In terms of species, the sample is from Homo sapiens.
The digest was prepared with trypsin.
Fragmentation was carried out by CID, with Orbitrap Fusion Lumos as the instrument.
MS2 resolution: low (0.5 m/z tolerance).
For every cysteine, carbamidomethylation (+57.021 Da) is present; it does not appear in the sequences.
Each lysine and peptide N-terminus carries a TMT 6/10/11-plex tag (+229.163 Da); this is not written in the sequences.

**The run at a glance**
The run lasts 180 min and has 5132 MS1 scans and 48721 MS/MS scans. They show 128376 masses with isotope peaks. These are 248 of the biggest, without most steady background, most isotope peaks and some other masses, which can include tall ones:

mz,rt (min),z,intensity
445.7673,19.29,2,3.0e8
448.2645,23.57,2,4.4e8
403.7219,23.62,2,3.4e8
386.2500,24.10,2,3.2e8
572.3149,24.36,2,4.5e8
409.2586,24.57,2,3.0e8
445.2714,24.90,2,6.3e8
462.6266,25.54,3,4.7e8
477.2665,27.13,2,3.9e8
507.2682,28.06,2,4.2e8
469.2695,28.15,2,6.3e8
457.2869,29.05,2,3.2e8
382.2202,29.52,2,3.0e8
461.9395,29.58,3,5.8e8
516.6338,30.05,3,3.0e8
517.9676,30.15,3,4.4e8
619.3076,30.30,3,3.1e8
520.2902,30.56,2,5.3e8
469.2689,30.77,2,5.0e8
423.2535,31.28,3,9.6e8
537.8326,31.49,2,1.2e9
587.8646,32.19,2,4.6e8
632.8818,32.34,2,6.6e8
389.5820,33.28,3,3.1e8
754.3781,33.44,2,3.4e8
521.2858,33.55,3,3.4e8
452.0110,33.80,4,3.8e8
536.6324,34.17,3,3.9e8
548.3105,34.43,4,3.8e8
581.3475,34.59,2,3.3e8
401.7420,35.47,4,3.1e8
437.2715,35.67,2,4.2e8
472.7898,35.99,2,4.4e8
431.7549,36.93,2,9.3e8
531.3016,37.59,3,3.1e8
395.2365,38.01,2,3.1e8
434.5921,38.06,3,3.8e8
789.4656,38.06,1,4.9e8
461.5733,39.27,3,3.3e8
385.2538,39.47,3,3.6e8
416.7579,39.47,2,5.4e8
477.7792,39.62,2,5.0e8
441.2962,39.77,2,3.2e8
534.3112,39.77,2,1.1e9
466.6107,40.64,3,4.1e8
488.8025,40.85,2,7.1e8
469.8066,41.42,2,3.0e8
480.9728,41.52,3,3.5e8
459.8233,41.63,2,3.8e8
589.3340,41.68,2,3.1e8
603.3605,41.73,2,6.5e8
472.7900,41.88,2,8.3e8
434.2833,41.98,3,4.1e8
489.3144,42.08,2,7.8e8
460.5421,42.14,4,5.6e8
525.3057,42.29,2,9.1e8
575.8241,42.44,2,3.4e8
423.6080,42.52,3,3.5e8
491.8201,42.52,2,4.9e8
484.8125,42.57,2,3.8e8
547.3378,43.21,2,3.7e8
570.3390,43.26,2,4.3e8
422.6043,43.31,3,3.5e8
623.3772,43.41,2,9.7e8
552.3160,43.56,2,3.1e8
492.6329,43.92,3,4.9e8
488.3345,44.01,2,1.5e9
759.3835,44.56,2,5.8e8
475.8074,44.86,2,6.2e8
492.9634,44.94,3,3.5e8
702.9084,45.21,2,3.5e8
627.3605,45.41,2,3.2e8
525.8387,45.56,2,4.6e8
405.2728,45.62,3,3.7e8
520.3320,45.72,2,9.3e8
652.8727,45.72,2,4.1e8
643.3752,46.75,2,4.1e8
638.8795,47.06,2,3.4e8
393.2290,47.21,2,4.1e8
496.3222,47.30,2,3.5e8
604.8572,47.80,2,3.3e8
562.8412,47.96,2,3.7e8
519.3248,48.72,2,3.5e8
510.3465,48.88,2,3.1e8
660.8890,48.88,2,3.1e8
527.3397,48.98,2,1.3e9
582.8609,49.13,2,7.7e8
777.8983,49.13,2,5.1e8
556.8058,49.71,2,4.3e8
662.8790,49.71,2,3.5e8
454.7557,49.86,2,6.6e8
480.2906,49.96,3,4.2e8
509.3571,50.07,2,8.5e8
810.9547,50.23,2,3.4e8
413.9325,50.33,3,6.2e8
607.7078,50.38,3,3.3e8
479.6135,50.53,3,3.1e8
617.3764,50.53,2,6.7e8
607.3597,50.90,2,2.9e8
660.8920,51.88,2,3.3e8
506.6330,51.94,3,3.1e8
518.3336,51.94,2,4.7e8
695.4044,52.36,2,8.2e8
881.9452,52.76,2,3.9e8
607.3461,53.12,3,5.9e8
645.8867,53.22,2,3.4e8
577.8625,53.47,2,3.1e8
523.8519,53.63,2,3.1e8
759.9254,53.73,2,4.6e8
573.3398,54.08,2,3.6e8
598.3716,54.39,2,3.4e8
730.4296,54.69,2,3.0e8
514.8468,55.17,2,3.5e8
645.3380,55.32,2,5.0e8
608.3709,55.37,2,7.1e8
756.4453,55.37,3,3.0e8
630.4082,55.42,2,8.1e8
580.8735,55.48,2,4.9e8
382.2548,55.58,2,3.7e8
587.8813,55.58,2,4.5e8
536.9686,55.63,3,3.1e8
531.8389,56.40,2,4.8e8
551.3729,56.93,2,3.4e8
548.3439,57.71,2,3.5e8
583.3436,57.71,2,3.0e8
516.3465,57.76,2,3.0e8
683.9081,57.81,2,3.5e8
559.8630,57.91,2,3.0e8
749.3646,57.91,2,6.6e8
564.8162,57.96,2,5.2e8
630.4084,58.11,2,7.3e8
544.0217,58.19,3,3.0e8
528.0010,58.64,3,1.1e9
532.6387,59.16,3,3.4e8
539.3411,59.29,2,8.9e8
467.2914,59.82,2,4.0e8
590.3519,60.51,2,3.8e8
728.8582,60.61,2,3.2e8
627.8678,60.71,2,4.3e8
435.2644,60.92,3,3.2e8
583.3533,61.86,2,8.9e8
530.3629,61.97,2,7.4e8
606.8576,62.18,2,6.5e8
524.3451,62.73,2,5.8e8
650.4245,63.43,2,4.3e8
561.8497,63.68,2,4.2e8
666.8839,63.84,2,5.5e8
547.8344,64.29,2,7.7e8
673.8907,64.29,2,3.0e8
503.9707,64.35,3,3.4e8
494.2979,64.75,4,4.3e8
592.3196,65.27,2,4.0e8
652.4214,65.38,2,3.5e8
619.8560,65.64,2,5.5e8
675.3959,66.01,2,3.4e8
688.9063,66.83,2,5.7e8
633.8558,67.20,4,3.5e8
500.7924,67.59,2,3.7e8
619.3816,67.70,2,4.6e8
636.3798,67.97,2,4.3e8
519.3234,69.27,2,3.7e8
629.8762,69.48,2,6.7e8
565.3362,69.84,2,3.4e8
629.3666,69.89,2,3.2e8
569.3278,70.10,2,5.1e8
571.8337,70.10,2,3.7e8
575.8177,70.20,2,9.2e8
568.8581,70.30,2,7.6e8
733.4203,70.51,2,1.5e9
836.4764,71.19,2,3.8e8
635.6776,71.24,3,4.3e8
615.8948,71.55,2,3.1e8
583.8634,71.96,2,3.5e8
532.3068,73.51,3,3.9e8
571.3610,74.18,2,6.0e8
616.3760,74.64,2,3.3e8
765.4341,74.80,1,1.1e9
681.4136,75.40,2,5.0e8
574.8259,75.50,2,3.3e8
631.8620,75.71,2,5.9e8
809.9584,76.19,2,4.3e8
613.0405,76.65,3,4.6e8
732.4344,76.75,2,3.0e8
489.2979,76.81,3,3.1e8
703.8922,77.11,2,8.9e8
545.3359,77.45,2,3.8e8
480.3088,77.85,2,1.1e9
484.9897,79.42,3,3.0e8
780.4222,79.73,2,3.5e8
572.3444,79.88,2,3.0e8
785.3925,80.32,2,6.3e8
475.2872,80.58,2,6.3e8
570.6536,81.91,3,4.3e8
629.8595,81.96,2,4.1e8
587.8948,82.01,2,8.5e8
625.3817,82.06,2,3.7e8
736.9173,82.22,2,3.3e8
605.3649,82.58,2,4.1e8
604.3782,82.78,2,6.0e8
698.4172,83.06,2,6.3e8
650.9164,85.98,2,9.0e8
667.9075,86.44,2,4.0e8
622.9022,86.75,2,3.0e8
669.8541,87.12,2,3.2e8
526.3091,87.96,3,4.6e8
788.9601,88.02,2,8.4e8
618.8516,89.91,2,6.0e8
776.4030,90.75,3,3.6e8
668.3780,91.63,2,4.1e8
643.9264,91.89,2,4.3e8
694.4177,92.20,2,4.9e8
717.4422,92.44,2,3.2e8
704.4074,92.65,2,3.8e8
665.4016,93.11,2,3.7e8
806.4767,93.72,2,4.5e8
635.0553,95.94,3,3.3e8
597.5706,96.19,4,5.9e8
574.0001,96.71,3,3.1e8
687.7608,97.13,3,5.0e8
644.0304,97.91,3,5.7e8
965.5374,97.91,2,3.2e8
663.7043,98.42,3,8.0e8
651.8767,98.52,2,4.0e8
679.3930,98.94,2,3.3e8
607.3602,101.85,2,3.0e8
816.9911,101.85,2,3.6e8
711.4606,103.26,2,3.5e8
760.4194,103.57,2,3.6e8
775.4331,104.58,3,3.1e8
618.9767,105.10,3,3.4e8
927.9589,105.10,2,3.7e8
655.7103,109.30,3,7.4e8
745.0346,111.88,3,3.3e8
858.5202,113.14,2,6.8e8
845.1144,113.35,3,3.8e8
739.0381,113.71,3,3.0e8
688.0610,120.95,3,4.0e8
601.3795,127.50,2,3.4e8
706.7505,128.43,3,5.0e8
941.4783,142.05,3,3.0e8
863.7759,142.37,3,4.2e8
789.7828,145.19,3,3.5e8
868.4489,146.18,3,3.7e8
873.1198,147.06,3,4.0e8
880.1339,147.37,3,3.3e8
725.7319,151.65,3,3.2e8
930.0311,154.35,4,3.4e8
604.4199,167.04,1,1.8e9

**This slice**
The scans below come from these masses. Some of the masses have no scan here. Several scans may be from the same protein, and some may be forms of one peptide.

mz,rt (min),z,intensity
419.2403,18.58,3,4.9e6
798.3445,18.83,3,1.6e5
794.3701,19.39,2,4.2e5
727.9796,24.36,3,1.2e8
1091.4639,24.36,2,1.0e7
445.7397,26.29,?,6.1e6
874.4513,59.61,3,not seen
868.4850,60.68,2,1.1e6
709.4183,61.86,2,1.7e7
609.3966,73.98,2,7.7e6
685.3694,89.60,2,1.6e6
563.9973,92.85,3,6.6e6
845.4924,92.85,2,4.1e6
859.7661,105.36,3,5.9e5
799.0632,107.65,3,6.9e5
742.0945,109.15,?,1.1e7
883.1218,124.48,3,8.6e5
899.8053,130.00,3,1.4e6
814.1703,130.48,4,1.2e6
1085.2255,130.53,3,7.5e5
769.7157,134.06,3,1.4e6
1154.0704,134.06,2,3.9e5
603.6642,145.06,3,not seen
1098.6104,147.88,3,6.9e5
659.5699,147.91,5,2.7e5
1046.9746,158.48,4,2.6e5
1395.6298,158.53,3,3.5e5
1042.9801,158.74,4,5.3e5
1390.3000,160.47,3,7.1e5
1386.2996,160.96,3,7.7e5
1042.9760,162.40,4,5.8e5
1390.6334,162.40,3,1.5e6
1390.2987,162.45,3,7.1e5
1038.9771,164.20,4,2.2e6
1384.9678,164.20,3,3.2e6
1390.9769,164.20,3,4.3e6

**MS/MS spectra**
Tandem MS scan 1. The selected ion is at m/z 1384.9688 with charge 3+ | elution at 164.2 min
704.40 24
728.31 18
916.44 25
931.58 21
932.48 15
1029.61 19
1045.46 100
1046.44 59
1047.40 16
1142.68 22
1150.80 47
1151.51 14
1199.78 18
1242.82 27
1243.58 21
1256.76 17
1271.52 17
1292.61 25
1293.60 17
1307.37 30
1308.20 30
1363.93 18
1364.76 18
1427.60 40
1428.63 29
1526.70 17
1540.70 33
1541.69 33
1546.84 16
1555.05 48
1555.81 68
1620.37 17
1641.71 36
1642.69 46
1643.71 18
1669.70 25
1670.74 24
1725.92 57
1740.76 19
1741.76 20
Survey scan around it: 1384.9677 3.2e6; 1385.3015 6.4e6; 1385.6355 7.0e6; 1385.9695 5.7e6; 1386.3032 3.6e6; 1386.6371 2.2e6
Candidate: DNGPDGMEPEGVIESNWNEIVDSFDDMNLSESLLR, strong, 90%
Protein: Eukaryotic initiation factor 4A-I (EIF4A1, P60842)
Matched peaks: y6 (704.40); b5 (728.31); b7 (916.44); y8 (931.58); y8 13C (932.48); b8 (1045.46); b8 13C (1046.44); b19²⁺ (1150.80); y21²⁺ (1242.82); b21²⁺ (1256.76); b10 (1271.52); y11 (1292.61); y11 13C (1293.60); y22²⁺ (1307.37); y23²⁺ (1363.93); b12 (1427.60); b12 13C (1428.63); y13 (1526.70); b13 (1540.70); b13 13C (1541.69); y27²⁺ (1555.05); y14 (1641.71); b14 (1669.70); b14 13C (1670.74); y15 (1740.76); y15 13C (1741.76)

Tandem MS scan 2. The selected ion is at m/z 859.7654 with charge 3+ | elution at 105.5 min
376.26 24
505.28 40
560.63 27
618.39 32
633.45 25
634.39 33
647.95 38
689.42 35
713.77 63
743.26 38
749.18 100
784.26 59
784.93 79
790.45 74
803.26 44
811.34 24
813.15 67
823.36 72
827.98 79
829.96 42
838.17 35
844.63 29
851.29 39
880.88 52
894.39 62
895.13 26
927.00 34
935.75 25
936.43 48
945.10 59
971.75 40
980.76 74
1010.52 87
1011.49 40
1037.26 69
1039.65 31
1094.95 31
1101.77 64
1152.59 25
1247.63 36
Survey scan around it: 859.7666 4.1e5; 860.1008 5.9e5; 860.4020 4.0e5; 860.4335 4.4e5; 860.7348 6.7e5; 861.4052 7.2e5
Candidate: MQQYTEHFMAAGYTAIEK, very strong, 99%
Protein: Ephrin type-A receptor 2 (EPHA2, P29317)
Matched peaks: y1 (376.26); y2 (505.28); y13-H2O³⁺ or y13-NH3³⁺ (560.63); y3 (618.39); y10-H2O²⁺ (633.45); b8²⁺ (647.95); y4 (689.42); b9²⁺ (713.77); b10²⁺ (749.18); b11²⁺ or y12²⁺ (784.26); y5 (790.45); b12²⁺ (813.15); b13²⁺ (894.39); b14-H2O²⁺ or y6-H2O (935.75); b14²⁺ (945.10); b15²⁺ or y15²⁺ (980.76); y7 or b6 (1010.52); b16²⁺ (1037.26); b17²⁺ (1101.77); y9 (1152.59)

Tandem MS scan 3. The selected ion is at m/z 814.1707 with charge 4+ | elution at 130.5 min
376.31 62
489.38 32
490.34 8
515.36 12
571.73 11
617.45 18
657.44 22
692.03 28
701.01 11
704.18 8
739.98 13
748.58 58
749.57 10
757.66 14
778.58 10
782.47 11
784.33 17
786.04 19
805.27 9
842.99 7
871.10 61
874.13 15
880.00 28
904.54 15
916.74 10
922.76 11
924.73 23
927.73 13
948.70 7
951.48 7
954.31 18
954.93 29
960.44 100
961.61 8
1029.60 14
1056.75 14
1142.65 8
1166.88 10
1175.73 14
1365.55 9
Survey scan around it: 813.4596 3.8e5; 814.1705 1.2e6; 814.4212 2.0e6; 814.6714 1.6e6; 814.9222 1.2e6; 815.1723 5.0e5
Candidate: LMNQLAELNGSIGNYCQDVTDAQIK, strong, 90%
Protein: Golgin subfamily B member 1 (GOLGB1, Q14789)
Matched peaks: y1 (376.31); y2 (489.38); y2 13C (490.34); b7²⁺ (515.36); y3 (617.45); b10²⁺ (657.44); b11²⁺ (701.01); b12-H2O²⁺ (748.58); b12²⁺ (757.66); b13²⁺ (786.04); y13²⁺ (871.10); y6 (904.54); b15²⁺ (924.73); y14²⁺ (927.73); b7 (1029.60); y17²⁺ (1056.75); b8 (1142.65); b19²⁺ (1175.73)

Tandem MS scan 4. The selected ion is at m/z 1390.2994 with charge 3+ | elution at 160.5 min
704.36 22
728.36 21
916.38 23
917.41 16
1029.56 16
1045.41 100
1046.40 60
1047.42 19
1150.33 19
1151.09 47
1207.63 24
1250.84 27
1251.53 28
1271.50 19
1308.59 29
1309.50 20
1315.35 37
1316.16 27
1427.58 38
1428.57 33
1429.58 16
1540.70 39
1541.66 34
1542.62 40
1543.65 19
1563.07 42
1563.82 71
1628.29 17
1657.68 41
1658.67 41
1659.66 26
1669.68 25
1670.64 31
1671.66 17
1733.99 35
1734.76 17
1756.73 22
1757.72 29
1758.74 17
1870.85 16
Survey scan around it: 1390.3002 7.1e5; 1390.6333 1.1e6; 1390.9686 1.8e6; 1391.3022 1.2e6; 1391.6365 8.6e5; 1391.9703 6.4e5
Compared with scan 1, the neutral mass is about 15.99 Da heavier. Shared peaks include scan 1's b5, b7, b8, b10, b12, b13, b14 and y6. Moved by the same mass, divided by the ion's charge: scan 1's y11 to 1308.59, y13 to 1542.62, y14 to 1657.68, y21²⁺ to 1250.84, y22²⁺ to 1315.35.
Candidate: DNGPDGMEPEGVIESNWNEIVDSFDDM(ox)NLSESLLR, strong, 90%
Protein: Eukaryotic initiation factor 4A-I (EIF4A1, P60842)
Matched peaks: y6 (704.36); b5 (728.36); b7 (916.38); b7 13C (917.41); b8 (1045.41); b8 13C (1046.40); y19²⁺ or b19²⁺ (1150.33); y21²⁺ (1250.84); b10 (1271.50); y11 (1308.59); y11 13C (1309.50); y22²⁺ (1315.35); b12 (1427.58); b12 13C (1428.57); b13 (1540.70); b13 13C (1541.66); y13 (1542.62); y13 13C (1543.65); y27²⁺ (1563.07); y14 (1657.68); y14 13C (1658.67); b14 (1669.68); b14 13C (1670.64); b15 or y15 (1756.73); b16 (1870.85)

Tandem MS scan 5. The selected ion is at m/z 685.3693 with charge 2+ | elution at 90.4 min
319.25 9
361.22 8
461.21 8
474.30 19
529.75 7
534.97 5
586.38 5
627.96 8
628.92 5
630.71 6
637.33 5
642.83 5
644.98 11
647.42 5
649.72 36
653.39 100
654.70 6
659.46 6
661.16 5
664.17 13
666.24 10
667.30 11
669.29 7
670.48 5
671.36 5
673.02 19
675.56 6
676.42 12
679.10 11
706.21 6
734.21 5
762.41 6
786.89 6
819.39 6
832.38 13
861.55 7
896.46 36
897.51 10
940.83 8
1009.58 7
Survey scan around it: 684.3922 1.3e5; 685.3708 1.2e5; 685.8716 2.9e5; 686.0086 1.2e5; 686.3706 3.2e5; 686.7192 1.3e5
Candidate: MLPPPPM(ox)WR, strong, 90%
Protein: RNA-binding protein with serine-rich domain 1 (RNPS1, Q15287)
Matched peaks: y2 or b1 (361.22); b2 (474.30); precursor-H2O²⁺ (676.42); y7 (896.46); y7 13C (897.51)

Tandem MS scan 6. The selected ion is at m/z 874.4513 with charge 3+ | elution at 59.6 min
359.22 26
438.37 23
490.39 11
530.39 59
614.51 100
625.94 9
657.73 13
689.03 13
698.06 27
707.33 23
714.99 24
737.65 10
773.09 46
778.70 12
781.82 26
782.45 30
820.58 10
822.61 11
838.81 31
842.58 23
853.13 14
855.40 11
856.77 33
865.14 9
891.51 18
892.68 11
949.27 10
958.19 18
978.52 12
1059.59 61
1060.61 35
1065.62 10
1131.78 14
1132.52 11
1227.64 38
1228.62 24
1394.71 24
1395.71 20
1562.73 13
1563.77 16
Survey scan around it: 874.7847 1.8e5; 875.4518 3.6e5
Candidate: EPGPPLASSQGGSPAPSPAGCGGK, very strong, 99%
Protein: Male-specific lethal 1 homolog (MSL1, Q68DK7)
Matched peaks: b1 (359.22); y7²⁺ or b2-H2O (438.37); y3 (490.39); y9²⁺ (530.39); y11²⁺ (614.51); b11²⁺ (625.94); y12²⁺ (657.73); b13-H2O²⁺ (689.03); b13²⁺ (698.06); y5 (707.33); y14²⁺ (714.99); b14-H2O²⁺ (737.65); b15-H2O²⁺ (773.09); y15²⁺ (778.70); b15²⁺ (781.82); b6 (820.58); y16²⁺ (822.61); b17-H2O²⁺ (865.14); b7 (891.51); b7 13C (892.68); y19²⁺ or b19²⁺ (958.19); b8 (978.52); y9 (1059.59); y9 13C (1060.61); b9 (1065.62); y23²⁺ (1132.52); y11 (1227.64); y11 13C (1228.62); b13 (1394.71); b13 13C (1395.71); b15 (1562.73)

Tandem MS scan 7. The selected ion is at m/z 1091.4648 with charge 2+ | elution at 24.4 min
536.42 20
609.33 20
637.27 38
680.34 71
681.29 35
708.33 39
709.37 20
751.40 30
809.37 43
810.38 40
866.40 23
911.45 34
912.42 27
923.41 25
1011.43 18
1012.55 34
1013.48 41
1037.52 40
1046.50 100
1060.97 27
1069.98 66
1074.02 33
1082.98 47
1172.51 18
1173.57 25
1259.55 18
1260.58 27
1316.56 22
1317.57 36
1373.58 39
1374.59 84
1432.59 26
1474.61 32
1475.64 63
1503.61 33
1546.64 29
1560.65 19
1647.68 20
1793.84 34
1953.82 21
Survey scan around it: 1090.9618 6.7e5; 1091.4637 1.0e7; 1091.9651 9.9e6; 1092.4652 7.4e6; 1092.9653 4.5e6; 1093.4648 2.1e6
Candidate: CSCATGGSCTCAGSCK, very strong, 99%
Protein: Metallothionein-1E (MT1E, P04732)
Matched peaks: y2 (536.42); a3 (609.33); b3 (637.27); y4 (680.34); y4 13C (681.29); b4 (708.33); b4 13C (709.37); y5 (751.40); b5 (809.37); b6 (866.40); y6 (911.45); b7 (923.41); y7 (1012.55); y8 (1172.51); y9 (1259.55); y10 (1316.56); y11 (1373.58); y12 (1474.61)

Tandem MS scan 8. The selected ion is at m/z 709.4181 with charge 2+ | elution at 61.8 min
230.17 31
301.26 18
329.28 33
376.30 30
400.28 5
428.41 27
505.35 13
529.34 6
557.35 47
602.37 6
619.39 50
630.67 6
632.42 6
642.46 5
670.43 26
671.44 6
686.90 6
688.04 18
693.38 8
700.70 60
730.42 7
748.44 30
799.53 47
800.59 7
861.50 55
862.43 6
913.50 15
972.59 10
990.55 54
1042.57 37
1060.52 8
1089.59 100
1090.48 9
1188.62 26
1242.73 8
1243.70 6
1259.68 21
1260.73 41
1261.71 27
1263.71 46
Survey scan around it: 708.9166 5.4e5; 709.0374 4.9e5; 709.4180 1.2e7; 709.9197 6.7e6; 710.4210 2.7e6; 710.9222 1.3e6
Candidate: VVELENEK, very strong, 99%
Protein: Golgin subfamily B member 1 (GOLGB1, Q14789)
Matched peaks: a1 (301.26); b1 (329.28); y1 (376.30); a2 (400.28); b2 (428.41); y2 (505.35); a3 (529.34); b3 (557.35); y3-NH3 (602.37); y3 (619.39); a4 (642.46); b4 (670.43); b4 13C (671.44); precursor-H2O²⁺ (700.70); y4-H2O (730.42); y4 (748.44); b5 (799.53); b5 13C (800.59); y5 (861.50); y5 13C (862.43); b6 (913.50); y6-H2O (972.59); y6 (990.55); b7 (1042.57); y7 (1089.59); y7 13C (1090.48)

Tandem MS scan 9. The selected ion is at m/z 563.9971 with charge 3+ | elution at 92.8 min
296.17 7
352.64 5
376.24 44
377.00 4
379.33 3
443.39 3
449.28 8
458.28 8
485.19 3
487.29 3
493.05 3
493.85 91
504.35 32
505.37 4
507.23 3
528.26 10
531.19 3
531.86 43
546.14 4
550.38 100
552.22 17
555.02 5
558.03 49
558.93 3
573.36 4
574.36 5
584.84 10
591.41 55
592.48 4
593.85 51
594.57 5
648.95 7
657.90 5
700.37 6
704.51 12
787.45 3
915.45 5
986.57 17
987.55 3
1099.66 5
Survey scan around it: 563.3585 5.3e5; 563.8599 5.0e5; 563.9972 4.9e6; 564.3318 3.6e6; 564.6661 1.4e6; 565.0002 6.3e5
Candidate: VEELSQALSQK, very strong, 99%
Protein: Golgin subfamily B member 1 (GOLGB1, Q14789)
Matched peaks: y3²⁺ (296.17); y1 (376.24); y5-H2O²⁺ (379.33); y6-H2O²⁺ (443.39); b6-H2O²⁺ (449.28); b2 or b6²⁺ (458.28); b7²⁺ (493.85); y2 (504.35); y2 13C (505.37); b8²⁺ (550.38); y8²⁺ (552.22); precursor-H2O³⁺ (558.03); y3-H2O (573.36); y3-NH3 (574.36); b9-H2O²⁺ (584.84); y3 (591.41); y3 13C (592.48); b9²⁺ (593.85); b10-H2O²⁺ (648.95); b10²⁺ (657.90); b4 (700.37); y4 (704.51); b5 (787.45); b6 (915.45); b7 (986.57); b7 13C (987.55); b8 (1099.66)

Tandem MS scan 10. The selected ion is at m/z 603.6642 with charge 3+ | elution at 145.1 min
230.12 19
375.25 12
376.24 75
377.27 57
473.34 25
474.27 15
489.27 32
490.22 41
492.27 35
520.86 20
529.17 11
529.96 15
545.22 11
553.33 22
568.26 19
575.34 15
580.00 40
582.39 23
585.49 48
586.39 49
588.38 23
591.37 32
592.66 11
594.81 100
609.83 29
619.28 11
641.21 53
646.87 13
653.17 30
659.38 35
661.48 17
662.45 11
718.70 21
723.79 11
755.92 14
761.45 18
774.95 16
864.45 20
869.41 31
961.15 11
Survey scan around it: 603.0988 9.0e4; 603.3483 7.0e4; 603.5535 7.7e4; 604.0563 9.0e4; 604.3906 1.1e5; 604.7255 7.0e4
Candidate: DGEFSVLQLVGM(ox)LR, weak, 60% / other, weak, 40%
Protein: Ephrin type-A receptor 2 (EPHA2, P29317), if the peptide is right
Matched peaks: y8²⁺ (473.34); b7²⁺ (489.27); y4 (492.27); b8²⁺ (553.33); y5 (591.37); b9²⁺ (609.83); b10²⁺ (659.38); b12²⁺ (761.45); b6 (864.45)

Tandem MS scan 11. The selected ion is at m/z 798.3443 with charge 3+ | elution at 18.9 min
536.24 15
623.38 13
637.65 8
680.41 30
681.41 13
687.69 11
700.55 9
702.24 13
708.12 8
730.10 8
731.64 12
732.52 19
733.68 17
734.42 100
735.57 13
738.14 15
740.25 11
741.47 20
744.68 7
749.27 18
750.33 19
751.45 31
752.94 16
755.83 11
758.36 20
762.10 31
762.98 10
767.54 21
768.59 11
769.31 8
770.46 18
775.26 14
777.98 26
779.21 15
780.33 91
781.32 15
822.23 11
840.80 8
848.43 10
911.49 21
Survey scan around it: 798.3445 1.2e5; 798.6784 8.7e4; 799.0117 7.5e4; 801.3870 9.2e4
Relative to scan 7, this peptide measures about 211.10 Da heavier. Shared peaks include that scan's y4, y5 and y6. Moved by the same mass: that scan's b3 to 848.43 (b5 here).
Candidate: PNCSCATGGSCTCAGSCK, strong, 90%
Protein: Metallothionein-1E (MT1E, P04732)
Matched peaks: y3 (623.38); y4 (680.41); y4 13C (681.41); y5-NH3 (734.42); y5-NH3 13C (735.57); y12²⁺ (738.14); y5 (751.45); b5 (848.43); y6 (911.49)

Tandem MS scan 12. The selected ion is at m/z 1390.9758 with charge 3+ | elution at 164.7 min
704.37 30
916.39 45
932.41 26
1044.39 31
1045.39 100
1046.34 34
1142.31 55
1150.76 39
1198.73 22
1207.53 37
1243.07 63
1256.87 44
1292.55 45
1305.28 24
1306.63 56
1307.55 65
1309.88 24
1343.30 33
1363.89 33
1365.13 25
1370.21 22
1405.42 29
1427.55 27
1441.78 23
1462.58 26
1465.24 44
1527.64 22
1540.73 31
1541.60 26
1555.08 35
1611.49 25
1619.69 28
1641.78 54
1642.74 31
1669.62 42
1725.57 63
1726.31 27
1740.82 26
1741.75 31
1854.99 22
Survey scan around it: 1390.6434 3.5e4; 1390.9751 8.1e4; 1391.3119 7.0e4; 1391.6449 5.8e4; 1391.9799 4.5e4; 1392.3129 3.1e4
Candidate: DNGPDGM(ox)EPEGVIESNWNEIVDSFDDMN(deam)LSESLLR as its M+1 isotope, very weak, 20% / DNGPDGMEPEGVIESNWNEIVDSFDDM(ox)NLSESLLR as its M+2 isotope, very weak, 20% / DNGPDGMEPEGVIESNW(ox)NEIVDSFDDMNLSESLLR as its M+2 isotope, very weak, 10% / DNGPDGM(ox)EPEGVIESNWNEIVDSFDDMNLSESLLR as its M+2 isotope, very weak, 10% / other, weak, 40%
Protein: Eukaryotic initiation factor 4A-I (EIF4A1, P60842), if the peptide is right
Matched peaks (top candidate): y6 (704.37); y8 or b7 (932.41); b8-NH3 (1044.39); y19²⁺ (1142.31); y21²⁺ (1243.07); y22²⁺ (1307.55); y23²⁺ (1363.89); y13 (1527.64); y27²⁺ (1555.08); y28²⁺ or b27²⁺ (1619.69); y15 (1741.75); y16 (1854.99)

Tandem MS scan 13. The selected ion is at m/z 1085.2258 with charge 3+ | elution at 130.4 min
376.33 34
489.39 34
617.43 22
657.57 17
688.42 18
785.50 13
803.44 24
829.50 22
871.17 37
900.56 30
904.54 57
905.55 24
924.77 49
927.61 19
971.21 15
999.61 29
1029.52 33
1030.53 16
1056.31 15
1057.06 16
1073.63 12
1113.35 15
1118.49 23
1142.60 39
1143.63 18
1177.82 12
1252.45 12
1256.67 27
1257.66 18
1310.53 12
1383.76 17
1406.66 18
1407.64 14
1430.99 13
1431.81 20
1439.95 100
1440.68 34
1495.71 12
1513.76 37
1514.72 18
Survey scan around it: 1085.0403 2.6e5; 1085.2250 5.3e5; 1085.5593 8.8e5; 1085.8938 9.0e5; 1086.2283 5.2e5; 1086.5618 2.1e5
The same neutral mass as scan 3, in a different charge state and at about the same time. Shared peaks include scan 3's b15²⁺, y1, y2, y3, y6, y13²⁺, y14²⁺ and y17²⁺.
Candidate: LMNQLAELNGSIGNYCQDVTDAQIK, very strong, 99%
Protein: Golgin subfamily B member 1 (GOLGB1, Q14789)
Matched peaks: y1 (376.33); y2 (489.39); y3 (617.43); b10²⁺ (657.57); y4 (688.42); y11²⁺ or y5-H2O (785.50); y5 (803.44); b5 (829.50); y13²⁺ (871.17); b6 (900.56); y6 (904.54); y6 13C (905.55); b15²⁺ (924.77); y14²⁺ (927.61); y15²⁺ (971.21); y16²⁺ (999.61); b7 (1029.52); b7 13C (1030.53); y17²⁺ (1056.31); y18²⁺ (1113.35); y8 (1118.49); b8 (1142.60); b8 13C (1143.63); y19²⁺ (1177.82); b9 (1256.67); b9 13C (1257.66); y10 (1406.66); y10 13C (1407.64); b24²⁺ (1439.95); b12-H2O (1495.71); b12 (1513.76); b12 13C (1514.72)

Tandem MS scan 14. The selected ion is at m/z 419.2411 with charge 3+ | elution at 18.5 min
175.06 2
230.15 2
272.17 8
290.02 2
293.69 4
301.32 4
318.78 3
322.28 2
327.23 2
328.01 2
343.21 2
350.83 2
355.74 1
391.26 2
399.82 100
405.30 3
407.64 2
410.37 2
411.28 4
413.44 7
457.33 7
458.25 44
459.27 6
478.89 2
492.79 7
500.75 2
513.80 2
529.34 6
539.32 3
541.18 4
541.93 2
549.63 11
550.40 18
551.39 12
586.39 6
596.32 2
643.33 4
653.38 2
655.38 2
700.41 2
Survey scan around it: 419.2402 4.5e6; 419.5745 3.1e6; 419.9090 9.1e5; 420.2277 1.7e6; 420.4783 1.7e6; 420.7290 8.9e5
Candidate: LDAGGGQRPR, very strong, 99%
Protein: 2-aminoethanethiol dioxygenase (ADO, Q96SZ5)
Matched peaks: y1 (175.06); y2 (272.17); b5²⁺ (322.28); b1 (343.21); y8²⁺ (399.82); y9²⁺ (457.33); b2 (458.25); b2 13C (459.27); b8²⁺ (492.79); b3 (529.34); y4-NH3 (539.32); b9²⁺ (541.18); b4 (586.39); y5-NH3 (596.32); b5 (643.33); b6 (700.41)

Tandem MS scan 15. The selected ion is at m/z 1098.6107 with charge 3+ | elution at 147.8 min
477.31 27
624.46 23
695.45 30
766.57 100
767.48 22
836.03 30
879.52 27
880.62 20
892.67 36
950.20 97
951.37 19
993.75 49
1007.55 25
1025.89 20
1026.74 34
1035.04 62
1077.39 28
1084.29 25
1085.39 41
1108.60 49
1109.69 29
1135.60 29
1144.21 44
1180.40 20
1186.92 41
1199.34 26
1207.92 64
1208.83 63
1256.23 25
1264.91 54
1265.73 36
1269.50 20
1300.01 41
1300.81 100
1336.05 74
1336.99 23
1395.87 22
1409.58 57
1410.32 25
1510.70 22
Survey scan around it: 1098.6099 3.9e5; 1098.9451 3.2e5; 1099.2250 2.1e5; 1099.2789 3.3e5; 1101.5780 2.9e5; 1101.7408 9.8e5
Candidate: DKEVQQLQENLDSTVTQLAAFTK, very strong, 99%
Protein: Golgin subfamily B member 1 (GOLGB1, Q14789)
Matched peaks: y2 (477.31); y3 (624.46); y4 (695.45); y5 (766.57); y5 13C (767.48); b10²⁺ (836.03); y6 (879.52); y6 13C (880.62); b11²⁺ (892.67); b12²⁺ (950.20); b13²⁺ (993.75); y7 (1007.55); y8 (1108.60); y8 13C (1109.69); b16-H2O²⁺ or b16-NH3²⁺ (1135.60); b16²⁺ (1144.21); b6 (1186.92); b17-H2O²⁺ (1199.34); y9 (1207.92); b18²⁺ (1264.91); b7 or b19²⁺ (1300.01); b20²⁺ (1336.05); y11 (1395.87); b21²⁺ (1409.58); y12 (1510.70)

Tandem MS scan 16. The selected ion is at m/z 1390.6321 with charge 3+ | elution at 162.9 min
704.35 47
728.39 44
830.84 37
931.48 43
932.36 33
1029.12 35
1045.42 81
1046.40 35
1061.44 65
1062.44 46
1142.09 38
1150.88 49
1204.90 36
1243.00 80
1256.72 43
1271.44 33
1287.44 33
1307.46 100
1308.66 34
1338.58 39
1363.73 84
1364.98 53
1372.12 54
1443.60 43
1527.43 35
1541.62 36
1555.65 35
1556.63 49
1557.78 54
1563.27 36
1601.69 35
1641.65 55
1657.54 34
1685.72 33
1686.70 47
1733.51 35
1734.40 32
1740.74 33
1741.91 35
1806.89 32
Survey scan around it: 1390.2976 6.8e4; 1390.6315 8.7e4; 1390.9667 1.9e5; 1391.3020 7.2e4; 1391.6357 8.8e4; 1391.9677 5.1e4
Candidate: DNGPDGM(ox)EPEGVIESNWNEIVDSFDDMNLSESLLR as its M+1 isotope, moderate, 80% / other, very weak, 20%
Protein: Eukaryotic initiation factor 4A-I (EIF4A1, P60842), if the peptide is right
Matched peaks: y6 (704.35); b5 (728.39); y8 (931.48); b8 (1061.44); y19²⁺ (1142.09); y21²⁺ (1243.00); b10 (1287.44); y22²⁺ (1307.46); y23²⁺ (1363.73); b12 (1443.60); b13 (1556.63); b13 13C (1557.78); y14 (1641.65); b14 (1685.72); b29²⁺ (1733.51); y15 (1740.74); y15 13C (1741.91)

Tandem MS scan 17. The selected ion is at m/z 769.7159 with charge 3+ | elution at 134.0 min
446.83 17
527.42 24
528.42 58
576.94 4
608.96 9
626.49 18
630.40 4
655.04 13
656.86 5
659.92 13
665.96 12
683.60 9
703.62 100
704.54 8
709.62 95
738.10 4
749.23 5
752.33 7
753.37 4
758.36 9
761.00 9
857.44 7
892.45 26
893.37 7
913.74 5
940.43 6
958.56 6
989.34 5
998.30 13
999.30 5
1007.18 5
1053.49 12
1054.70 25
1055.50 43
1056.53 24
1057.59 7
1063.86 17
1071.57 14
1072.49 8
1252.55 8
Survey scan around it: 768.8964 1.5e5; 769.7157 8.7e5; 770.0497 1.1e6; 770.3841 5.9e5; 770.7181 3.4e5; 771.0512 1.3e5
Candidate: NCFQLYPVGGPSQFSTIY, strong, 90%
Protein: Leucine-rich repeat protein SHOC-2 (SHOC2, Q9UQ13)
Matched peaks: b5²⁺ (446.83); b6²⁺ (528.42); b8²⁺ (626.49); y5 (630.40); b9²⁺ (655.04); b10²⁺ (683.60); y6 (758.36); b5 (892.45); b5 13C (893.37); b16²⁺ (1007.18); b17-H2O²⁺ (1054.70); b6 (1055.50); b17²⁺ (1063.86); y12 (1252.55)

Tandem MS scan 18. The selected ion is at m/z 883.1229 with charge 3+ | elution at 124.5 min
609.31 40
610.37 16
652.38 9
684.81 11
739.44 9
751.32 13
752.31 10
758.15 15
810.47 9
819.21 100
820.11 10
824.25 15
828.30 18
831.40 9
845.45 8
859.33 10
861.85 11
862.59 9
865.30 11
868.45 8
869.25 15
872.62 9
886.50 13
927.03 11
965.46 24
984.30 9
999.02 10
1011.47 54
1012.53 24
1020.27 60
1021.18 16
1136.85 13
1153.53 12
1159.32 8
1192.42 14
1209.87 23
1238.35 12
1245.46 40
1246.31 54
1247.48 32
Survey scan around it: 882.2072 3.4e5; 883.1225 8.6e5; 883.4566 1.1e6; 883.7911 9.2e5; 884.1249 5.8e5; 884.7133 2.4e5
Candidate: TYDSVTDKFMDFSFEK, very strong, 99%
Protein: Ubiquitin carboxyl-terminal hydrolase 34 (USP34, Q70CQ2)
Matched peaks: b3 (609.31); b3 13C (610.37); y3 (652.38); b8²⁺ (684.81); y4 (739.44); y9²⁺ (819.21); b10²⁺ (824.25); y5-H2O or a6 (868.45); b11-H2O²⁺ (872.62); y5 (886.50); y11²⁺ (927.03); b7 (1011.47); b7 13C (1012.53); y13²⁺ (1020.27); b15²⁺ (1136.85); y15²⁺ (1159.32)

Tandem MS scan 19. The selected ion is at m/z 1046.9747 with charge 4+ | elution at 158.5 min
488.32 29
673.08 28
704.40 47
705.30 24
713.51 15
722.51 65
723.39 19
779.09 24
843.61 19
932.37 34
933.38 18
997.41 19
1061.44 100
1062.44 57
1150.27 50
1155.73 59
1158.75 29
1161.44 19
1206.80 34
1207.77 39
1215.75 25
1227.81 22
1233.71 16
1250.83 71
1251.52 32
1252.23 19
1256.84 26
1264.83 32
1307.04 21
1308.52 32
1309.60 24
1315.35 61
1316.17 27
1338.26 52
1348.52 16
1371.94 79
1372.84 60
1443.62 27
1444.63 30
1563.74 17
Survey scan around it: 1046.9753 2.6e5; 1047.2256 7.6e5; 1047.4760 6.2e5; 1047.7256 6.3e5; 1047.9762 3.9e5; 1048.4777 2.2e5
Against scan 4, this peptide measures about 15.99 Da heavier. Shared peaks include scan 4's y6, y11, y21²⁺ and y22²⁺. Moved by the same mass: that scan's b7 to 932.37, b8 to 1061.44, b12 to 1443.62.
Candidate: DNGPDGM(ox)EPEGVIESNWNEIVDSFDDM(ox)NLSESLLR, strong, 90%
Protein: Eukaryotic initiation factor 4A-I (EIF4A1, P60842)
Matched peaks: y4 (488.32); b11²⁺ (673.08); y6 (704.40); y6 13C (705.30); b12²⁺ (722.51); b13²⁺ (779.09); b14²⁺ (843.61); b7 (932.37); b7 13C (933.38); b8 (1061.44); b8 13C (1062.44); y19²⁺ (1150.27); b19²⁺ (1158.75); y21²⁺ (1250.83); b21²⁺ (1264.83); y11 (1308.52); y11 13C (1309.60); y22²⁺ (1315.35); y23²⁺ (1371.94); b12 (1443.62); b12 13C (1444.63)

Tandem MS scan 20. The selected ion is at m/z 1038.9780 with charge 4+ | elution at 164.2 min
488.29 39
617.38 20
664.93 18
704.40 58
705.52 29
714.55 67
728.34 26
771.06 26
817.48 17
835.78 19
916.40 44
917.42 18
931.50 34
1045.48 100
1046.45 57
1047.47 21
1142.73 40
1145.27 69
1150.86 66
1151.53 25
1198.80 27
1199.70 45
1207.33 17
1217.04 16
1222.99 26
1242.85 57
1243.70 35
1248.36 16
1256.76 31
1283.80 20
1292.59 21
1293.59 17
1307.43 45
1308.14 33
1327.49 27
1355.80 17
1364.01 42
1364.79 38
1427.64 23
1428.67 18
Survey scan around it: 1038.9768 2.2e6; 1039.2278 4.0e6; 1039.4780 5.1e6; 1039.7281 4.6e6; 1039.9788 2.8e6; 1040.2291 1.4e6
Same neutral mass as scan 1, at another charge and at about the same time. Shared peaks include scan 1's b19²⁺, b21²⁺, y6, y8, y11, y21²⁺, y22²⁺ and y23²⁺.
Candidate: DNGPDGMEPEGVIESNWNEIVDSFDDMNLSESLLR, strong, 90%
Protein: Eukaryotic initiation factor 4A-I (EIF4A1, P60842)
Matched peaks: y4 (488.29); y5 (617.38); b11²⁺ (664.93); y6 (704.40); y6 13C (705.52); b5 (728.34); b13²⁺ (771.06); y7 (817.48); b7 (916.40); b7 13C (917.42); y8 (931.50); b8 (1045.48); b8 13C (1046.45); b19²⁺ (1150.86); b20²⁺ (1207.33); y21²⁺ (1242.85); b21²⁺ (1256.76); y11 (1292.59); y11 13C (1293.59); y22²⁺ (1307.43); y23²⁺ (1364.01); b12 (1427.64); b12 13C (1428.67)

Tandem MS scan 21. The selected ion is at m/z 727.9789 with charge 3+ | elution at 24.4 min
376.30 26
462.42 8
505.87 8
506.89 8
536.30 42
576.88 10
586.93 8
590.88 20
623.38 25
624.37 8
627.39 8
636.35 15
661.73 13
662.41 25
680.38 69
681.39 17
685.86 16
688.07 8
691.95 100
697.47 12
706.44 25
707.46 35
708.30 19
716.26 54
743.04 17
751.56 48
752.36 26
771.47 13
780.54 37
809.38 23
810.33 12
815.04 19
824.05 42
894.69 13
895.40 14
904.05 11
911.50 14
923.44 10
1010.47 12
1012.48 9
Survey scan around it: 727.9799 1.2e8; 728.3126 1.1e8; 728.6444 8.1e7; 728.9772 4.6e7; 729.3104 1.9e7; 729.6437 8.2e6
The same neutral mass as scan 7, in a different charge state and at about the same time. The peaks in common include scan 7's b5, b7, y2, y4, y5, y6 and y7.
Candidate: CSCATGGSCTCAGSCK, very strong, 99%
Protein: Metallothionein-1E (MT1E, P04732)
Matched peaks: y1 (376.30); b7²⁺ (462.42); b8²⁺ (505.87); y7²⁺ (506.89); y2 (536.30); b9-H2O²⁺ (576.88); y8²⁺ (586.93); y3 (623.38); y3 13C (624.37); b10-H2O²⁺ (627.39); b10²⁺ (636.35); y4-H2O (662.41); y4 (680.38); y4 13C (681.39); b11-H2O²⁺ (707.46); b11²⁺ (716.26); b12-H2O²⁺ (743.04); y5 (751.56); y5 13C (752.36); b13-H2O²⁺ (771.47); b13²⁺ (780.54); b5 (809.38); b5 13C (810.33); b14-H2O²⁺ (815.04); b14²⁺ (824.05); b15²⁺ (904.05); y6 (911.50); b7 (923.44); b8 (1010.47); y7 (1012.48)

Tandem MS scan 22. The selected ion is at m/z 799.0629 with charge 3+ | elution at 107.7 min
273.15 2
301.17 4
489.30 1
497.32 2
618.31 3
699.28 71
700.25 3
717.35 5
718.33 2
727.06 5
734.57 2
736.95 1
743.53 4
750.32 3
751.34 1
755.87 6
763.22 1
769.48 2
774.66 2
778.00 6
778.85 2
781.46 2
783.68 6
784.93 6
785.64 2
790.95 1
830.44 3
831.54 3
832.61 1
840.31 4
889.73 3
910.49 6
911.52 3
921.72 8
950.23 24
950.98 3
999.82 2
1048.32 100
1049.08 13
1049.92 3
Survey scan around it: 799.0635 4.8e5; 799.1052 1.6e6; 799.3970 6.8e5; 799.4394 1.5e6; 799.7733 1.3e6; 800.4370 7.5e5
Candidate: M(ox)LLFCPGCGNGLIVEEGQR, strong, 90%
Protein: DNA-directed RNA polymerase III subunit RPC10 (POLR3K, Q9Y2Y1)
Matched peaks: y4 (489.30); y5 (618.31); y6-H2O (699.28); y6-H2O 13C (700.25); y6 (717.35); y6 13C (718.33); b11²⁺ (727.06); y14²⁺ (743.53); b4 (750.32); b4 13C (751.34); y7 (830.44); b5 (910.49); b5 13C (911.52)

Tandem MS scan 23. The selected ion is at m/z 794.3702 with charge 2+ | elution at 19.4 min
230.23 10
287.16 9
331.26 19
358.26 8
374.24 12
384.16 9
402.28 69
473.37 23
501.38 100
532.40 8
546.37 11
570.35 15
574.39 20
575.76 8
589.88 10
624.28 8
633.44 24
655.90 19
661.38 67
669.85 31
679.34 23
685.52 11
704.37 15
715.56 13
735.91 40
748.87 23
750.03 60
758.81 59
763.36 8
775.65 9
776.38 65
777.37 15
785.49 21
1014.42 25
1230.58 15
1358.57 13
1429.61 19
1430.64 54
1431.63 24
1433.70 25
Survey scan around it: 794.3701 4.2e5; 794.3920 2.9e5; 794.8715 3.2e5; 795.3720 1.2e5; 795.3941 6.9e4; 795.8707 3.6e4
Candidate: GASEKCSCCA, very strong, 99%
Protein: Metallothionein-1E (MT1E, P04732) (or a close relative)
Matched peaks: b1 (287.16); b2 (358.26); a4 or b6²⁺ (546.37); b4 (574.39); b7²⁺ (589.88); b8²⁺ (669.85); b9²⁺ (750.03); precursor-H2O²⁺ (785.49); y6 (1014.42); y8 (1230.58)

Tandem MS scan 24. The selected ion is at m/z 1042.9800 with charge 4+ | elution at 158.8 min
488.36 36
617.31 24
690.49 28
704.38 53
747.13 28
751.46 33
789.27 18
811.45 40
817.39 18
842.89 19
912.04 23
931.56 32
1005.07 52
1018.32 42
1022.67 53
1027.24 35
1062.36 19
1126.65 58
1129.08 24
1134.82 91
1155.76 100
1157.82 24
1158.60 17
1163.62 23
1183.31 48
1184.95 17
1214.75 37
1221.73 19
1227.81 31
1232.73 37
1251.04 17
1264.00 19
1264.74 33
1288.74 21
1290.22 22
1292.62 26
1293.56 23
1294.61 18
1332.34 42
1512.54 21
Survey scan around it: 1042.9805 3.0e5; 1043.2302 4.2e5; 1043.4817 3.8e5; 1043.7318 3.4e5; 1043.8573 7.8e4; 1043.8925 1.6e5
Against scan 19, the neutral mass is about 15.98 Da lighter. The peaks in common include scan 19's b21²⁺, y4 and y6. Shifted by that mass: that scan's y11 to 1292.62.
Candidate: DNGPDGM(ox)EPEGVIESNWNEIVDSFDDMNLSESLLR, weak, 60% / other, weak, 40%
Protein: Eukaryotic initiation factor 4A-I (EIF4A1, P60842), if the peptide is right
Matched peaks: y4 (488.36); y5 (617.31); y6 (704.38); y7 (817.39); y8 (931.56); b21²⁺ (1264.74); y11 (1292.62); y11 13C (1293.56)

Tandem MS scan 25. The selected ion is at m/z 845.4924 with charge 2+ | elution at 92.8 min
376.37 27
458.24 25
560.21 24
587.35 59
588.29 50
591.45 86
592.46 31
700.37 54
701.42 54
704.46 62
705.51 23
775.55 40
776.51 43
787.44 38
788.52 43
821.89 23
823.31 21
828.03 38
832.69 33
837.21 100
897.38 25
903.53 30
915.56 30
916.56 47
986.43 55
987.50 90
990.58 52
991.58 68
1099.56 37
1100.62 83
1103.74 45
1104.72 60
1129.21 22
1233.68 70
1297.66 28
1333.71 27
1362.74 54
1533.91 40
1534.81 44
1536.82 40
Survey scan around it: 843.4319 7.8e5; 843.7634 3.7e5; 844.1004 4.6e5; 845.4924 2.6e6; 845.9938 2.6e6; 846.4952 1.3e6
The same neutral mass as scan 9, at another charge and at about the same time. Recurring here: that scan's b4, b5, b6, b7, b8, y1, y3 and y4.
Candidate: VEELSQALSQK, very strong, 99%
Protein: Golgin subfamily B member 1 (GOLGB1, Q14789)
Matched peaks: y1 (376.37); b2 (458.24); b3 (587.35); y3 (591.45); y3 13C (592.46); b4 (700.37); y4 (704.46); y4 13C (705.51); y5 (775.55); b5 (787.44); b6-H2O (897.38); y6 (903.53); b6 (915.56); b7 (986.43); y7 (990.58); b8 (1099.56); y8 (1103.74); b10-NH3 (1297.66)

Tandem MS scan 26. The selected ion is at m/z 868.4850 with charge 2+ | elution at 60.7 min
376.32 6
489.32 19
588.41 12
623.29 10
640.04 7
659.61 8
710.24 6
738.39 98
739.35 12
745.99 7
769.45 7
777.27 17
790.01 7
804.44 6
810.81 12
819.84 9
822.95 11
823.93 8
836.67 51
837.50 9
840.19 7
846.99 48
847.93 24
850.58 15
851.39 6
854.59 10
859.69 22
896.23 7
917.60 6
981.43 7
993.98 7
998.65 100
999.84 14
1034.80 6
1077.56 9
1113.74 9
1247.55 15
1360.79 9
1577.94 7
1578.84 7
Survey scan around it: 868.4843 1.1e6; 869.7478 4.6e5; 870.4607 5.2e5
Candidate: TYEDPNQAVLK, very strong, 99%
Protein: Ephrin type-A receptor 2 (EPHA2, P29317)
Matched peaks: y1 (376.32); y2 (489.32); y3 (588.41); b3 (623.29); y4 (659.61); a4 (710.24); b4 (738.39); b4 13C (739.35); y5-H2O (769.45); precursor-H2O²⁺ (859.69); y7-NH3 (981.43); y7 (998.65); y7 13C (999.84); b7 (1077.56); y8 (1113.74); b9 (1247.55); b10 (1360.79)

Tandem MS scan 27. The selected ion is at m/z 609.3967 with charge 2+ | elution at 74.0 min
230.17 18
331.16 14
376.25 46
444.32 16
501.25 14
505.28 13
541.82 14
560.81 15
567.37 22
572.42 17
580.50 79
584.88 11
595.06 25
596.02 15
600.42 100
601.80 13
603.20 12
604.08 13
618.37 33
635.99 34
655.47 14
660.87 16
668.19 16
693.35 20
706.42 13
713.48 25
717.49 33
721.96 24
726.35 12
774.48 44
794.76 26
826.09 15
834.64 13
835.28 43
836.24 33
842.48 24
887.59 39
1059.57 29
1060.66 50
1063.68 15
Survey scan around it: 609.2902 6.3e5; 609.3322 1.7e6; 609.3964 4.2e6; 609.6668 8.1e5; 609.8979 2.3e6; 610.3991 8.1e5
Candidate: TLGVLEK, very strong, 99%
Protein: G2/M phase-specific E3 ubiquitin-protein ligase (G2E3, Q7L622)
Matched peaks: b1 (331.16); y1 (376.25); b2 (444.32); b3 (501.25); y2 (505.28); a4 (572.42); y3 (618.37); b5 (713.48); y4 (717.49); y5 (774.48); b6 (842.48); y6 (887.59)

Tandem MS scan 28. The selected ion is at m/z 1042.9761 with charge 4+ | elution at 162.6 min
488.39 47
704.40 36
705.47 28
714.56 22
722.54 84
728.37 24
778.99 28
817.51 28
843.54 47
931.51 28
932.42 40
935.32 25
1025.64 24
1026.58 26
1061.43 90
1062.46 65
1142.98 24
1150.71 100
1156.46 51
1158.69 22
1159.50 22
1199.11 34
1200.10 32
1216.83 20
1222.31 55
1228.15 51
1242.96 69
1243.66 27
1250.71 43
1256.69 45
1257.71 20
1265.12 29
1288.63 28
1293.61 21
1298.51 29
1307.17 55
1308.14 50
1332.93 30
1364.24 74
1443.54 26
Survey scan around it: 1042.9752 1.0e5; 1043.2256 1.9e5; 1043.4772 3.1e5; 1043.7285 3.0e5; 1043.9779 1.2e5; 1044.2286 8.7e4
Relative to scan 19, the neutral mass is about 15.99 Da lighter. Recurring here: that scan's b7, b8, b12, b13²⁺, b19²⁺, y4 and y6. Moved by the same mass, divided by the ion's charge: that scan's y21²⁺ to 1242.96, y22²⁺ to 1307.17.
Candidate: DNGPDGM(ox)EPEGVIESNWNEIVDSFDDMNLSESLLR, strong, 90%
Protein: Eukaryotic initiation factor 4A-I (EIF4A1, P60842)
Matched peaks: y4 (488.39); y6 (704.40); b5 (728.37); b13²⁺ (778.99); y7 (817.51); y8 (931.51); b7 (932.42); b8 (1061.43); b19²⁺ (1158.69); y20²⁺ (1199.11); y21²⁺ (1242.96); y22²⁺ (1307.17); b12 (1443.54)

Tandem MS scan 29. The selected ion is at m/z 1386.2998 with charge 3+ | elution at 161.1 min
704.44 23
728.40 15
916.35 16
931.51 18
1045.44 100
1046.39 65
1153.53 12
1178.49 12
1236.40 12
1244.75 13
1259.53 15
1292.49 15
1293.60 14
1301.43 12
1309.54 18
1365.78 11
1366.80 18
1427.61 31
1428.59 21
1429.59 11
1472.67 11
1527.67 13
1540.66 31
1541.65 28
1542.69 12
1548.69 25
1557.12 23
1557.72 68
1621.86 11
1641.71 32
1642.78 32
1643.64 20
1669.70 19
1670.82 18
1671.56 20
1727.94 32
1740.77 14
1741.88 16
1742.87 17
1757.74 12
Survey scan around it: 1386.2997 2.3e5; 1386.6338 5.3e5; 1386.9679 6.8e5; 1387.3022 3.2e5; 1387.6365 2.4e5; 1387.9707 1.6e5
Candidate: DNGPDGMEPEGVIESNW(kyn)NEIVDSFDDMNLSESLLR, very weak, 35% / other, moderate, 65%
Protein: Eukaryotic initiation factor 4A-I (EIF4A1, P60842), if the peptide is right
Matched peaks: y6 (704.44); b5 (728.40); b7 (916.35); y8 (931.51); b8 (1045.44); b8 13C (1046.39); y21²⁺ (1244.75); y11 (1292.49); y11 13C (1293.60); y22²⁺ (1309.54); y23²⁺ (1365.78); b12 (1427.61); b12 13C (1428.59); b13 (1540.66); b13 13C (1541.65); y27²⁺ (1557.12); y14 (1641.71); y14 13C (1642.78); b14 (1669.70); y15 (1740.77); y15 13C (1741.88)

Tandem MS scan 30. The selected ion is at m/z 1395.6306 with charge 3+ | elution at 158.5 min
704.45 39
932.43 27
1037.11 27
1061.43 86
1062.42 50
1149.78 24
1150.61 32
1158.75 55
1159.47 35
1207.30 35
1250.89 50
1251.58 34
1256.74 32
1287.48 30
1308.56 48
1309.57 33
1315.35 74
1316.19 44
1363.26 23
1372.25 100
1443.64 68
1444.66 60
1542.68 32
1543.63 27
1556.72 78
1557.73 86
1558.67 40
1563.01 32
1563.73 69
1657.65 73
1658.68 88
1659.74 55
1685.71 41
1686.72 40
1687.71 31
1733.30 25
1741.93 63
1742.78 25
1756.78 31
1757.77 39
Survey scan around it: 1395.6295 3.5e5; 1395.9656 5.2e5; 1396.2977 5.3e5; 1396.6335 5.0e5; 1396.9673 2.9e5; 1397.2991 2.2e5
Same neutral mass as scan 19, at another charge and at about the same time. Shared peaks include that scan's b7, b8, b12, b19²⁺, y6, y11, y21²⁺ and y22²⁺.
Candidate: DNGPDGM(ox)EPEGVIESNWNEIVDSFDDM(ox)NLSESLLR, strong, 90%
Protein: Eukaryotic initiation factor 4A-I (EIF4A1, P60842)
Matched peaks: y6 (704.45); b7 (932.43); b17²⁺ (1037.11); b8 (1061.43); b8 13C (1062.42); b19-H2O²⁺ or y19²⁺ (1149.78); b19²⁺ (1158.75); y20²⁺ (1207.30); y21²⁺ (1250.89); b10 (1287.48); y11 (1308.56); y11 13C (1309.57); y22²⁺ (1315.35); b12 (1443.64); b12 13C (1444.66); y13 (1542.68); y13 13C (1543.63); b13 (1556.72); b13 13C (1557.73); y27²⁺ (1563.01); y14 (1657.65); y14 13C (1658.68); b14 (1685.71); b14 13C (1686.72); y15 (1756.78); y15 13C (1757.77)

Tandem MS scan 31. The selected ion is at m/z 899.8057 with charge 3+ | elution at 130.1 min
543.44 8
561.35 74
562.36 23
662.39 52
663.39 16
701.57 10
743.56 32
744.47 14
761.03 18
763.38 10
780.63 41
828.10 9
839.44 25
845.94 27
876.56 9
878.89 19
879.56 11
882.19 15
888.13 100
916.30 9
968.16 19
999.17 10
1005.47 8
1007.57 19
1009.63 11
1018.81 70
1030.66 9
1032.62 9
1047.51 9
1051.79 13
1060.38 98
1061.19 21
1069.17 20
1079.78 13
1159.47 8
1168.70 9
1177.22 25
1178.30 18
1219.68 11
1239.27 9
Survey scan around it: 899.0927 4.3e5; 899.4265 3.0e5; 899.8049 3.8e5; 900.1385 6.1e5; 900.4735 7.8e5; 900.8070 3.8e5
Candidate: LSISLPSYESLTGLDETTPTSTR, strong, 90%
Protein: Transmembrane protein 51 (TMEM51, Q9NW97)
Matched peaks: b3 (543.44); y5 (561.35); y5 13C (562.36); y6 (662.39); y6 13C (663.39); b11-H2O²⁺ (701.57); b5 (743.56); b5 13C (744.47); b12²⁺ (761.03); y7 (763.38); b13-H2O²⁺ (780.63); b14²⁺ (845.94); b16²⁺ (968.16); y9 (1007.57); b17-H2O²⁺ (1009.63); b17²⁺ (1018.81); b18-H2O²⁺ (1060.38); b18²⁺ or y20-H2O²⁺ (1069.17); b9 (1219.68)

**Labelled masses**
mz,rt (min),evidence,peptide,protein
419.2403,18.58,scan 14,LDAGGGQRPR,ADO
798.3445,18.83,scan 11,PNCSCATGGSCTCAGSCK,MT1E
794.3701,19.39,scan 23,GASEKCSCCA,MT1E (or a close relative)
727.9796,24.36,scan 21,CSCATGGSCTCAGSCK,MT1E
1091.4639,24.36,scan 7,CSCATGGSCTCAGSCK,MT1E
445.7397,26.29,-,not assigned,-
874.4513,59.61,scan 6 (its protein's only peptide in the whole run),EPGPPLASSQGGSPAPSPAGCGGK,MSL1 (rests on one peptide)
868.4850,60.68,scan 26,TYEDPNQAVLK,EPHA2
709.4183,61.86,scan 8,VVELENEK,GOLGB1
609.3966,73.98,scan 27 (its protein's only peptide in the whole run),TLGVLEK,G2E3 (rests on one peptide)
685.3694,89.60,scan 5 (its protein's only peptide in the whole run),MLPPPPM(ox)WR,RNPS1 (rests on one peptide)
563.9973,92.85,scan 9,VEELSQALSQK,GOLGB1
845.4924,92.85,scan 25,VEELSQALSQK,GOLGB1
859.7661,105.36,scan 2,MQQYTEHFMAAGYTAIEK,EPHA2
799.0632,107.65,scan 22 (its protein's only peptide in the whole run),M(ox)LLFCPGCGNGLIVEEGQR,POLR3K (rests on one peptide)
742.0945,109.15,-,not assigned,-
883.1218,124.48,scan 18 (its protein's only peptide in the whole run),TYDSVTDKFMDFSFEK,USP34 (rests on one peptide)
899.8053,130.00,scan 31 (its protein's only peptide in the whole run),LSISLPSYESLTGLDETTPTSTR,TMEM51 (rests on one peptide)
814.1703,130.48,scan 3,LMNQLAELNGSIGNYCQDVTDAQIK,GOLGB1
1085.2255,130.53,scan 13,LMNQLAELNGSIGNYCQDVTDAQIK,GOLGB1
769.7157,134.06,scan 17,NCFQLYPVGGPSQFSTIY,SHOC2
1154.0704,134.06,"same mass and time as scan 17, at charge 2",NCFQLYPVGGPSQFSTIY,SHOC2
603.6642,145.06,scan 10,DGEFSVLQLVGM(ox)LR (uncertain),"EPHA2, if the peptide is right"
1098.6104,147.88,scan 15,DKEVQQLQENLDSTVTQLAAFTK,GOLGB1
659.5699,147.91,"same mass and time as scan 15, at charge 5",DKEVQQLQENLDSTVTQLAAFTK,GOLGB1
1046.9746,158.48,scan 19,DNGPDGM(ox)EPEGVIESNWNEIVDSFDDM(ox)NLSESLLR,EIF4A1
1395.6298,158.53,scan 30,DNGPDGM(ox)EPEGVIESNWNEIVDSFDDM(ox)NLSESLLR,EIF4A1
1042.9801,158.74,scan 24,DNGPDGM(ox)EPEGVIESNWNEIVDSFDDMNLSESLLR (uncertain),"EIF4A1, if the peptide is right"
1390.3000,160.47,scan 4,DNGPDGMEPEGVIESNWNEIVDSFDDM(ox)NLSESLLR,EIF4A1
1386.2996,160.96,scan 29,DNGPDGMEPEGVIESNW(kyn)NEIVDSFDDMNLSESLLR (only a guess),"EIF4A1, if the peptide is right"
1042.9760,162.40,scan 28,DNGPDGM(ox)EPEGVIESNWNEIVDSFDDMNLSESLLR,EIF4A1
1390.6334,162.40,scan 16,DNGPDGM(ox)EPEGVIESNWNEIVDSFDDMNLSESLLR as its M+1 isotope (uncertain),"EIF4A1, if the peptide is right"
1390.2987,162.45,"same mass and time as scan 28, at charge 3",DNGPDGM(ox)EPEGVIESNWNEIVDSFDDMNLSESLLR,EIF4A1
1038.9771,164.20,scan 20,DNGPDGMEPEGVIESNWNEIVDSFDDMNLSESLLR,EIF4A1
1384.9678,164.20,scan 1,DNGPDGMEPEGVIESNWNEIVDSFDDMNLSESLLR,EIF4A1
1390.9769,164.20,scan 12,DNGPDGM(ox)EPEGVIESNWNEIVDSFDDMN(deam)LSESLLR as its M+1 isotope (only a guess),"EIF4A1, if the peptide is right"

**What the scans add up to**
- Scans 2 and 26: 2 peptides of Ephrin type-A receptor 2 (EPHA2, P29317). These scans cover residues 593-603 and 918-935 of its 976 residues. Scan 10 may belong here too.
- Scans 3, 8, 9, 13, 15 and 25: 4 peptides of Golgin subfamily B member 1 (GOLGB1, Q14789). These scans cover residues 477-484, 861-871, 1926-1950 and 2170-2192 of its 3259 residues.
- Scans 7, 11, 21 and 23: 3 peptides of Metallothionein-1E (MT1E, P04732). These scans cover residues 3-20 and 52-61 of its 61 residues. 1 of the peptides could also come from a close relative.